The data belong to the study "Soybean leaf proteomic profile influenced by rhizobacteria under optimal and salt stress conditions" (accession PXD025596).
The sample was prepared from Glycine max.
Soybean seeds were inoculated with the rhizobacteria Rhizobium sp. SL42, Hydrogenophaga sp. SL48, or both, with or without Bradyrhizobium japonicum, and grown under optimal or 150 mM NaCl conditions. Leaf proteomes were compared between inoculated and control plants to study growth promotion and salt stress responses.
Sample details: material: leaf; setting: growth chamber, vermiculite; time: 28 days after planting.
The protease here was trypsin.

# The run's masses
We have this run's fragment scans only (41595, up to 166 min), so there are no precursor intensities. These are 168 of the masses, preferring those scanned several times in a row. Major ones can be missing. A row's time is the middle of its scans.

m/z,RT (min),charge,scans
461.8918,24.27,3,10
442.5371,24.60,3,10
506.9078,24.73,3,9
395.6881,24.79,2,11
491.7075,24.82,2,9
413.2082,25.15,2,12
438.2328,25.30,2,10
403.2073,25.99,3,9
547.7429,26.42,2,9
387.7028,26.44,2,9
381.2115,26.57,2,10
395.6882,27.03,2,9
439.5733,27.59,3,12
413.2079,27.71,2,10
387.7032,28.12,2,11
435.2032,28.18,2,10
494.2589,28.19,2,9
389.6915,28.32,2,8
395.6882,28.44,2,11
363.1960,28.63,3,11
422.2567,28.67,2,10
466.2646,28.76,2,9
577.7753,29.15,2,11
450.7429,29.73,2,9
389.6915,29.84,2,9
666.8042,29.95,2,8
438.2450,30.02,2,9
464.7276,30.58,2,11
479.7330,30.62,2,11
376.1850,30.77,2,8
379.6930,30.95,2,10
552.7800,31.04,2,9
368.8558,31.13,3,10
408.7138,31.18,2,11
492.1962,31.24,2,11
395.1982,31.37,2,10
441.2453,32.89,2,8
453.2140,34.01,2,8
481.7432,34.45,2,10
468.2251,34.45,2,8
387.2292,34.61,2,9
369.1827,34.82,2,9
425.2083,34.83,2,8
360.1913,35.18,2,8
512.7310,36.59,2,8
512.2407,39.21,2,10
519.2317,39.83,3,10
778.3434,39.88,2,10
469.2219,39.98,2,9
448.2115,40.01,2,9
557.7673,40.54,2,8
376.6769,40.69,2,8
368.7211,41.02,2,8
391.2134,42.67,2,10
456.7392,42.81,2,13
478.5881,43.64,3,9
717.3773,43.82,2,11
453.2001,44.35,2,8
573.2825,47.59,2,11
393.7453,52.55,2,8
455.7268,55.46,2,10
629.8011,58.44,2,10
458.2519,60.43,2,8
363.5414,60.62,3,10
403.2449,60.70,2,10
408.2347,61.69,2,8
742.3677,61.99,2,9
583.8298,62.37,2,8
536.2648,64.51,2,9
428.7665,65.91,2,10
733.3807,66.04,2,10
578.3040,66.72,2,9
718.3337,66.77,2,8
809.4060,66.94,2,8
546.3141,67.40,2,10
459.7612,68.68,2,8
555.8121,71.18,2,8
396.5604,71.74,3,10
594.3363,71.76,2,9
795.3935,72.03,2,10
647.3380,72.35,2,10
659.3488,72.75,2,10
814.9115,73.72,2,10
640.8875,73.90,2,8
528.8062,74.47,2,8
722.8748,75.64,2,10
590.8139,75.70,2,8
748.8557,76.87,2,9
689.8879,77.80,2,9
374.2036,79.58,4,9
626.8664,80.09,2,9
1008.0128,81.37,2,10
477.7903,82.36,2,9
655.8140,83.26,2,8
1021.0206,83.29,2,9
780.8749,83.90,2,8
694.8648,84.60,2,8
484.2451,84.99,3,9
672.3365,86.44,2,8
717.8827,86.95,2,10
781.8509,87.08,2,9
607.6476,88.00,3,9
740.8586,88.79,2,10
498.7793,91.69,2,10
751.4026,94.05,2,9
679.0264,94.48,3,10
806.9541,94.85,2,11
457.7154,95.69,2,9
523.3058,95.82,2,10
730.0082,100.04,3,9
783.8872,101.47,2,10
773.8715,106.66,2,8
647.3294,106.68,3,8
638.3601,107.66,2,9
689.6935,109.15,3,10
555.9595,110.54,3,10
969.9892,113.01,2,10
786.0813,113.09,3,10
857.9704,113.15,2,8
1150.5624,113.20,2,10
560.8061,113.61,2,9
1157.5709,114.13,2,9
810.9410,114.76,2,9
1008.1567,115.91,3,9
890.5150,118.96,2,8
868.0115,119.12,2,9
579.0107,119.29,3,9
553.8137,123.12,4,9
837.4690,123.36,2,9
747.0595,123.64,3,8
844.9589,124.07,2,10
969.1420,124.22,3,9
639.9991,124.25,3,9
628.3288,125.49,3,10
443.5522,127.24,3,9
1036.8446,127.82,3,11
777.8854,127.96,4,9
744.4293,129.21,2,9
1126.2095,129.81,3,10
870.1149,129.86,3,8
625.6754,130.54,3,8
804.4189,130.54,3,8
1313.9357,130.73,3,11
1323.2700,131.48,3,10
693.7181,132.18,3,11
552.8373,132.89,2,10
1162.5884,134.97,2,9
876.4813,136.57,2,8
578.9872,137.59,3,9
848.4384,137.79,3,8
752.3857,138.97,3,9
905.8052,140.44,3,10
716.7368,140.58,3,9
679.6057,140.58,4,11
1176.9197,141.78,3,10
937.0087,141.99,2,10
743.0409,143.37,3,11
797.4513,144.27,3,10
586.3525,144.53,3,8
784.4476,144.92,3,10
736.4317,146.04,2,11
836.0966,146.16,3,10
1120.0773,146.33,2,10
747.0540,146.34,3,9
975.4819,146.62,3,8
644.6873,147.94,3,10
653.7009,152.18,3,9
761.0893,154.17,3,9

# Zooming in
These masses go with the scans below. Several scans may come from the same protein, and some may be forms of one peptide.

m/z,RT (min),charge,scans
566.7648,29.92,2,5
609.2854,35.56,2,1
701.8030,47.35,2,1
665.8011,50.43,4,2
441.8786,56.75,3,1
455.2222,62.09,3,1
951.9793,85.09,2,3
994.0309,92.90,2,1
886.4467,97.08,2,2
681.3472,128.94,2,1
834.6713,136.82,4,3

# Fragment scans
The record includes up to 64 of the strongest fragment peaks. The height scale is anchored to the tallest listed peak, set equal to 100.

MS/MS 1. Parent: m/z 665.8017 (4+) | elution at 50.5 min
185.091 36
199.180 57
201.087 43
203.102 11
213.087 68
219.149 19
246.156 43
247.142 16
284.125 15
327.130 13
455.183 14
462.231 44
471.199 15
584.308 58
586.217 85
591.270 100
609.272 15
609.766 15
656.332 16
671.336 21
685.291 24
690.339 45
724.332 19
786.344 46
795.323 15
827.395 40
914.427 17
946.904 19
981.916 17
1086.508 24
Proposed peptide: LLPDNQSSNDEGPHSNQHVESEAR
Estimated probability: 90%
Explained peaks: y5 591.270; a2 199.180; y6 690.339; y4 462.231; y2 246.156; y7 827.395; y13++ 724.332; y17++ 946.904; y18-NH3++ 981.916; internal EGP 284.125; internal PDNQ 455.183; internal PDN 327.130

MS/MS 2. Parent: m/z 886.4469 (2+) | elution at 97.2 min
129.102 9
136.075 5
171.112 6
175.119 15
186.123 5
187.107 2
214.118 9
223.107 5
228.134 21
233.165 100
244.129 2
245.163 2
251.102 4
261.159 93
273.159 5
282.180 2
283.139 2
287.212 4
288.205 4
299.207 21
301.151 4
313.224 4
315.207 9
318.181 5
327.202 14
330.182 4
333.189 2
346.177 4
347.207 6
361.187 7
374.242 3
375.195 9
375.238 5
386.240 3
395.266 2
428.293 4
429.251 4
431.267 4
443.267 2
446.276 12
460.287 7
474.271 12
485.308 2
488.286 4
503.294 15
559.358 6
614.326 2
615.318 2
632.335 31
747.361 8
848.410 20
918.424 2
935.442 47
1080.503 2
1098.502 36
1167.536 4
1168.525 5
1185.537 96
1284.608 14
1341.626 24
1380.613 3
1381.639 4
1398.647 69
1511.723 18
Proposed peptide: LFIGGVSYSTDEQSLR
Estimated probability: 99%
Explained peaks: a2 233.165; y10 1185.537; b2 261.159; y13 1398.647; y8 935.442; y9 1098.502; y5 632.335; y12 1341.626; internal IGG 228.134; y7 848.410; y14 1511.723; y1 175.119; y4 503.294; y11 1284.608; internal IGGV 327.202; internal GGV 214.118; y6 747.361; internal IG 171.112; y3 375.238; internal FIG 318.181; internal SY-CO 223.107; immonium Y 136.075; internal GGVS 301.151; b5 488.286; y10-H2O 1167.536; b4 431.267; y2 288.205; internal SY 251.102; b3 374.242; internal GVS 244.129; y8-NH3 918.424; y9-H2O 1080.503; y5-H2O 614.326; internal VS 187.107

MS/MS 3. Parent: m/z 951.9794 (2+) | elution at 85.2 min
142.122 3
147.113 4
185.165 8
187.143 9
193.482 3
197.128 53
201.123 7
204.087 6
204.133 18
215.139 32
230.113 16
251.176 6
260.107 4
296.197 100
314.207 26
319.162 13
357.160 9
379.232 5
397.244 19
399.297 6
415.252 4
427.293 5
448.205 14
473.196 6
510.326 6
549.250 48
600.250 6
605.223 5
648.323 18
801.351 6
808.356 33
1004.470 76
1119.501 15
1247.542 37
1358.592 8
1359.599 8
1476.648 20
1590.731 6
Proposed peptide: ITVITQGADPVC[+57.0215]VTEDGK
Estimated probability: 99%
Explained peaks: b3-H2O 296.197; y9 1004.470; b2-H2O 197.128; y5 549.250; y12 1247.542; y7 808.356; b2 215.139; b3 314.207; y14 1476.648; y6 648.323; y2 204.133; internal TQ 230.113; y10 1119.501; y4 448.205; y3 319.162; a2 187.143; internal PVC[+57.0215] 357.160; y13-NH3 isotope 1359.599; y13-NH3 1358.592; internal TV 201.123; a4 399.297; b5-H2O 510.326; b4 427.293; internal VC[+57.0215] 260.107; internal TVIT 415.252; y1 147.113

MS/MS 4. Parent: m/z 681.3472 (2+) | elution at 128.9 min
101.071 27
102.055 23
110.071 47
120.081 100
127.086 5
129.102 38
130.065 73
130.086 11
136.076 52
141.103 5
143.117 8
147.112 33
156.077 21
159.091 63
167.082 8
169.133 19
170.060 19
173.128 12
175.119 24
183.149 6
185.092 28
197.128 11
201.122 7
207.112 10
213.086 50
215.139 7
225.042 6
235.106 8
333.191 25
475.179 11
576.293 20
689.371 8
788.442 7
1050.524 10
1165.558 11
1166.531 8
Proposed peptide: VPDFDVLGWWK
Estimated probability: 99%
Explained peaks: immonium F 120.081; immonium W 159.091; y1-H2O 129.102; y1 147.112; y2 333.191; y4 576.293; a2 169.133; y1-NH3 130.086; internal PDFD 475.179; y9 1165.558; b2 197.128; y8 1050.524; y5 689.371; y6 788.442

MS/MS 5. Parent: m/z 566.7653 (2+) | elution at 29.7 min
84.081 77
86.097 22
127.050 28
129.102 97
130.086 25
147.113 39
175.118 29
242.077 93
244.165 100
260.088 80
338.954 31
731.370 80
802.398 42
Proposed peptide: GSDAAGNASSAPK
Estimated probability: 90%
Explained peaks: y2 244.165; y1-H2O 129.102; b3-H2O 242.077; b3 260.088; y8 731.370; immonium K-NH3 84.081; y9 802.398; y1 147.113; b2-H2O 127.050; y1-NH3 130.086

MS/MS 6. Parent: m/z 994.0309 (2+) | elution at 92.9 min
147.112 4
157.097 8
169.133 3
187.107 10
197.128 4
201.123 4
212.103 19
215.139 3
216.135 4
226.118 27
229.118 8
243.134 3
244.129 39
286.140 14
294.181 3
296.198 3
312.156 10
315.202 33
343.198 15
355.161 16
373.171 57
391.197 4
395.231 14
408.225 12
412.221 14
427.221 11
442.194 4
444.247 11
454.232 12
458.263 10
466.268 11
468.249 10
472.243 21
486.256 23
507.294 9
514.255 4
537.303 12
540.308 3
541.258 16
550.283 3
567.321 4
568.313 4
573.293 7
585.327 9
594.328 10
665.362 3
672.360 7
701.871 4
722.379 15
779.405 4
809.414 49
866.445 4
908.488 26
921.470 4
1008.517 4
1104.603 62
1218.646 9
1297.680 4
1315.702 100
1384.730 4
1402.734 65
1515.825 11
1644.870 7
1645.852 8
Proposed peptide: VSGVEISPNPVVSGQAATFK
Estimated probability: 99%
Explained peaks: y13 1315.702; y14 1402.734; y11 1104.603; internal SGVE 373.171; y8 809.414; b3 244.129; a4 315.202; b3-H2O 226.118; y9 908.488; b5 472.243; internal PN 212.103; y7 722.379; b4 343.198; internal GVE 286.140; internal ISPN 412.221; y3 395.231; internal PNPV 408.225; y5 537.303; b5-H2O 454.232; internal EISP 427.221; y15 1515.825; a5 444.247; y4 466.268; internal PNPVVS 594.328; b2 187.107; internal PNPVV 507.294; y12 1218.646; b6 585.327; internal GV 157.097; internal VE 229.118; y16 1644.870; b7 672.360; internal PV 197.128; y13-H2O 1297.680; internal AATF 391.197; a3 216.135; y1 147.112; y14-H2O 1384.730; b6-H2O 567.321; y14++ 701.871; internal PVVSGQ 568.313; internal IS 201.123; internal PVV 296.198; internal PV-CO 169.133; y6 665.362; internal EI-CO 215.139; internal EI 243.134; y2 294.181

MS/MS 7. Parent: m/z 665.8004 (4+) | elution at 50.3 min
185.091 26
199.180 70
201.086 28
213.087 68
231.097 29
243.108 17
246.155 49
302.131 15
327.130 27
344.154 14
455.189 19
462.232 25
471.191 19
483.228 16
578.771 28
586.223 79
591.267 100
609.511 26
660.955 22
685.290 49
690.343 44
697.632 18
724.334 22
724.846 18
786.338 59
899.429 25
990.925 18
Same precursor as scan 1 and at about the same time. The peaks in common include scan 1's y2, y4, y6 and y13++.
Proposed peptide: LLPDNQSSNDEGPHSNQHVESEAR
Estimated probability: 90%
Explained peaks: a2 199.180; y2 246.155; y6 690.343; y10++ 578.771; internal PDN 327.130; y4 462.232; y13++ 724.334; internal PDNQ 455.189; y13+++ 483.228

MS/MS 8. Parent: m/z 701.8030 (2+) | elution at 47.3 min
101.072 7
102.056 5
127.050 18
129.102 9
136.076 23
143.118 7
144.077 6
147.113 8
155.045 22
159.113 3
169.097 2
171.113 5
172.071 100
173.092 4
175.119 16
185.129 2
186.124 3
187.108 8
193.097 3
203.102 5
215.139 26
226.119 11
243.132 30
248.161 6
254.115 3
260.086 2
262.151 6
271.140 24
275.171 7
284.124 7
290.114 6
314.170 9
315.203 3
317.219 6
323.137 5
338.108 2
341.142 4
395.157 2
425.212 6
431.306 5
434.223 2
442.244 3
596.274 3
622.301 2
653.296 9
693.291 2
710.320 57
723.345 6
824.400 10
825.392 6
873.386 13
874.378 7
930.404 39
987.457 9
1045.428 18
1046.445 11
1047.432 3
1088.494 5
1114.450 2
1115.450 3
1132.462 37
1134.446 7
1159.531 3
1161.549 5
Proposed peptide: GNVSDGYGGGNYSR
Estimated probability: 99%
Explained peaks: b2 172.071; y7 710.320; y9 930.404; y11 1132.462; b3 271.140; immonium Y 136.076; b2-NH3 155.045; y10 1045.428; y1 175.119; y8 873.386; y6 653.296; internal VS 187.108; y3 425.212; a2 144.077; y2 262.151; b4-NH3 341.142; y11-NH3 1115.450; internal VS-CO 159.113; y5 596.274; b3-NH3 254.115; b7 693.291; y11-H2O 1114.450; internal SDG 260.086; internal VS-H2O 169.097

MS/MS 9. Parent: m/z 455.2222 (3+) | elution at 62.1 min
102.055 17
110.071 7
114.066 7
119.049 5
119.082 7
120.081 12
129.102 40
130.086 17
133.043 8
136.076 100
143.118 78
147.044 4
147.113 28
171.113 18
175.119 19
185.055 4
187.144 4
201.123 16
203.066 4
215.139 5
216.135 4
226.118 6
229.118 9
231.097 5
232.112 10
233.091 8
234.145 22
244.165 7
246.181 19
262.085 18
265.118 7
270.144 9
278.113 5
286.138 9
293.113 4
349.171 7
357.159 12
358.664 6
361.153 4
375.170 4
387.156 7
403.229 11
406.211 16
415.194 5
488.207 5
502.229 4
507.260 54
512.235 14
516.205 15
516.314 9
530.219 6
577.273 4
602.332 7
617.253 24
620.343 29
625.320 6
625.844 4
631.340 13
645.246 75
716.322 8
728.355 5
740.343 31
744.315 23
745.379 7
Proposed peptide: DDREEVLTC[+57.0215]VK
Estimated probability: 99%
Explained peaks: b5 645.246; y4 507.260; y1-H2O 129.102; y5 620.343; y1 147.113; a5 617.253; b6 744.315; y2 246.181; immonium E 102.055; y1-NH3 130.086; y3 406.211; b4 516.205; internal LTC[+57.0215]-H2O 357.159; immonium C(cam) 133.043; a6 716.322; y5-H2O 602.332; internal DREE 530.219; internal REE 415.194; a4 488.207; internal LTC[+57.0215] 375.170; internal TC[+57.0215]V 361.153; a2 203.066
Likely also present: YNDLLDR (2+, m/z 454.73): y1 175.119; b2 278.113; y3 403.229; y4 516.314; y5 631.340; y6 745.379

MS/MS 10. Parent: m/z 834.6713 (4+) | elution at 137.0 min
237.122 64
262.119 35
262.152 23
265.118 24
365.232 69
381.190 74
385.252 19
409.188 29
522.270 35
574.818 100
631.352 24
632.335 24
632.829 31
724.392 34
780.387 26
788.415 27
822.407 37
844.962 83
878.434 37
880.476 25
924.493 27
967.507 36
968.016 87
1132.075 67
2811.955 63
Proposed peptide: GFGFITYTSVEEASSAIQALDGQDLHGRPIR
Estimated probability: 90%
Explained peaks: y10++ 574.818; y15++ 844.962; a4 381.190; y21++ 1132.075; internal TY-CO 237.122; y18++ 967.507; b3 262.119; b5 522.270; y13++ 724.392; b4 409.188; y14++ 788.415; y16++ 880.476; y11++ 632.335; internal TY 265.118; y3 385.252

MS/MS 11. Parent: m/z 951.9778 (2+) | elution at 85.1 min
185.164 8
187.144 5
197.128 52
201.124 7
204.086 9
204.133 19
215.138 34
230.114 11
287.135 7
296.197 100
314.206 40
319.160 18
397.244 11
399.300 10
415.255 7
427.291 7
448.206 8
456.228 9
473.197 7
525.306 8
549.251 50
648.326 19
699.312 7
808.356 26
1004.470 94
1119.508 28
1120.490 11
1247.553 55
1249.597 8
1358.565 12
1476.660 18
The same precursor as scan 3 and at about the same time. Recurring here: scan 3's y4, y5, y6, y7, y9, y10, y12 and y14.
Proposed peptide: ITVITQGADPVC[+57.0215]VTEDGK
Estimated probability: 99%
Explained peaks: b3-H2O 296.197; y9 1004.470; y12 1247.553; b2-H2O 197.128; y5 549.251; b3 314.206; b2 215.138; y10 1119.508; y7 808.356; y2 204.133; y6 648.326; y3 319.160; y14 1476.660; y13-NH3 1358.565; internal TQ 230.114; internal PVC[+57.0215]V 456.228; y4 448.206; internal TQG 287.135; internal TV 201.124; b4 427.291; internal TVIT 415.255; a2 187.144

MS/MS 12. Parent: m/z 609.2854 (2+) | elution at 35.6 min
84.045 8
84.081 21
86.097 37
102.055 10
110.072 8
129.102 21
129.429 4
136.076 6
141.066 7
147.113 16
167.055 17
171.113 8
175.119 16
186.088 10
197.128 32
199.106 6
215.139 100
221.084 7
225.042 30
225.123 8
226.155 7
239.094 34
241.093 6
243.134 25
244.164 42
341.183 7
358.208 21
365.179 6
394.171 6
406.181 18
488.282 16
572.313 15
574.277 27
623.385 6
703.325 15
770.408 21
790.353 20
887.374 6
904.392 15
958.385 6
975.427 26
Proposed peptide: ELANSESENPK
Estimated probability: 99%
Explained peaks: a2 215.139; y2 244.164; immonium L/I 86.097; y5 574.277; y9 975.427; b2 243.134; y1-H2O 129.102; immonium K-NH3 84.081; y3 358.208; y7 790.353; y1 147.113; y6 703.325; y8 904.392; internal AN 186.088; a1 102.055; b2-H2O 225.123; immonium E-H2O 84.045; y2-H2O 226.155; y3-NH3 341.183; y8-NH3 887.374

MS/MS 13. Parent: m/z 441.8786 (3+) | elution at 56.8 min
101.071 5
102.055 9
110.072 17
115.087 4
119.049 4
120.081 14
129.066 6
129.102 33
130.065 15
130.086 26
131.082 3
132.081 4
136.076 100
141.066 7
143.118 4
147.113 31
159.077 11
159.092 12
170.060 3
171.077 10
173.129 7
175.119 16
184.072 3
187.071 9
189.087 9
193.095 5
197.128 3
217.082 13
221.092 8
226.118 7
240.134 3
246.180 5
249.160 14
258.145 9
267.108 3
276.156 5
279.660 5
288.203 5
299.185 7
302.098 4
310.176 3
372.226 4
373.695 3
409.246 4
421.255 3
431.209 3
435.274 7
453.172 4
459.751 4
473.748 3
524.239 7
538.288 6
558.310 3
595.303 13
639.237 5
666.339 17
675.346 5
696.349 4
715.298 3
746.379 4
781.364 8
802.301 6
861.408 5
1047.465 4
Proposed peptide: IYGEDAHEYVK
Estimated probability: 99%
Explained peaks: immonium Y 136.076; y1-H2O 129.102; y1 147.113; y1-NH3 130.086; immonium H 110.072; a2 249.160; internal GE-CO 159.077; immonium E 102.055; internal GE 187.071; internal YG 221.092; y9++ 524.239; y4 538.288; y5 675.346; y7 861.408; internal YG-CO 193.095; y2 246.180; y9 1047.465; internal EDAH 453.172; y3 409.246; y6 746.379; internal GED 302.098; internal HE 267.108; y7++ 431.209; y6++ 373.695

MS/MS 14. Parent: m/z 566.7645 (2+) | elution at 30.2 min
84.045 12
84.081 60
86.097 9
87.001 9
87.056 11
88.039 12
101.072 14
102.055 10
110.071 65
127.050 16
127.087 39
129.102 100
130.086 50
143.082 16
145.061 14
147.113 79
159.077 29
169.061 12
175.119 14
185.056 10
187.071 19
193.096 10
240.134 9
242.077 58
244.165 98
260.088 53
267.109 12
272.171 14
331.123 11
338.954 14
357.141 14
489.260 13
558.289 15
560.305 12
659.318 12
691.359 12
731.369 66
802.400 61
The same precursor as scan 5 and at about the same time. Shared peaks include that scan's b3, y1, y2, y8 and y9.
Proposed peptide: GSDAAGNASSAPK
Estimated probability: 99%
Explained peaks: y1-H2O 129.102; y2 244.165; y1 147.113; y8 731.369; y9 802.400; immonium K-NH3 84.081; b3-H2O 242.077; b3 260.088; y1-NH3 130.086; internal AS 159.077; internal DA 187.071; internal AA 143.082; b2-H2O 127.050; b2 145.061; immonium D 88.039; y6 560.305; immonium N 87.056; b4 331.123

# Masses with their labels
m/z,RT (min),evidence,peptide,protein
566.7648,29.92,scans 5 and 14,GSDAAGNASSAPK,BED-type domain-containing protein (K7M034)
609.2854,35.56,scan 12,ELANSESENPK,BED-type domain-containing protein (K7M034)
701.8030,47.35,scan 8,GNVSDGYGGGNYSR,RRM domain-containing protein (C6TJN7)
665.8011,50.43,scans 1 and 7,LLPDNQSSNDEGPHSNQHVESEAR,BED-type domain-containing protein (K7M034)
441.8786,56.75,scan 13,IYGEDAHEYVK,BED-type domain-containing protein (K7M034)
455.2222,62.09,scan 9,DDREEVLTC[+57.0215]VK,MD-2-related lipid-recognition domain-containing protein (C6T2C1)
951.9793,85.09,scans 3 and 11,ITVITQGADPVC[+57.0215]VTEDGK,a variant or close relative of Adenosine kinase (I1LZ92)
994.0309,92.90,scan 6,VSGVEISPNPVVSGQAATFK,MD-2-related lipid-recognition domain-containing protein (C6T2C1)
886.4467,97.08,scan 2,LFIGGVSYSTDEQSLR,RRM domain-containing protein (C6TJN7)
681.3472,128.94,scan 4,VPDFDVLGWWK,BED-type domain-containing protein (K7M034)
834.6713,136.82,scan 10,GFGFITYTSVEEASSAIQALDGQDLHGRPIR,RRM domain-containing protein (C6TJN7)

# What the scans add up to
- Scans 1, 4, 5, 7, 12, 13 and 14: 5 peptides of BED-type domain-containing protein (LOC106795490, K7M034). These scans cover residues 81-115, 527-539, 924-934 and 1015-1025 of its 1100 residues.
- Scans 2, 8 and 10: 3 peptides of RRM domain-containing protein (LOC100799124, C6TJN7). These scans cover residues 44-59, 84-114 and 153-166 of its 275 residues.
- Scans 6 and 9: 2 peptides of MD-2-related lipid-recognition domain-containing protein (C6T2C1). These scans cover residues 44-63 and 133-143 of its 157 residues.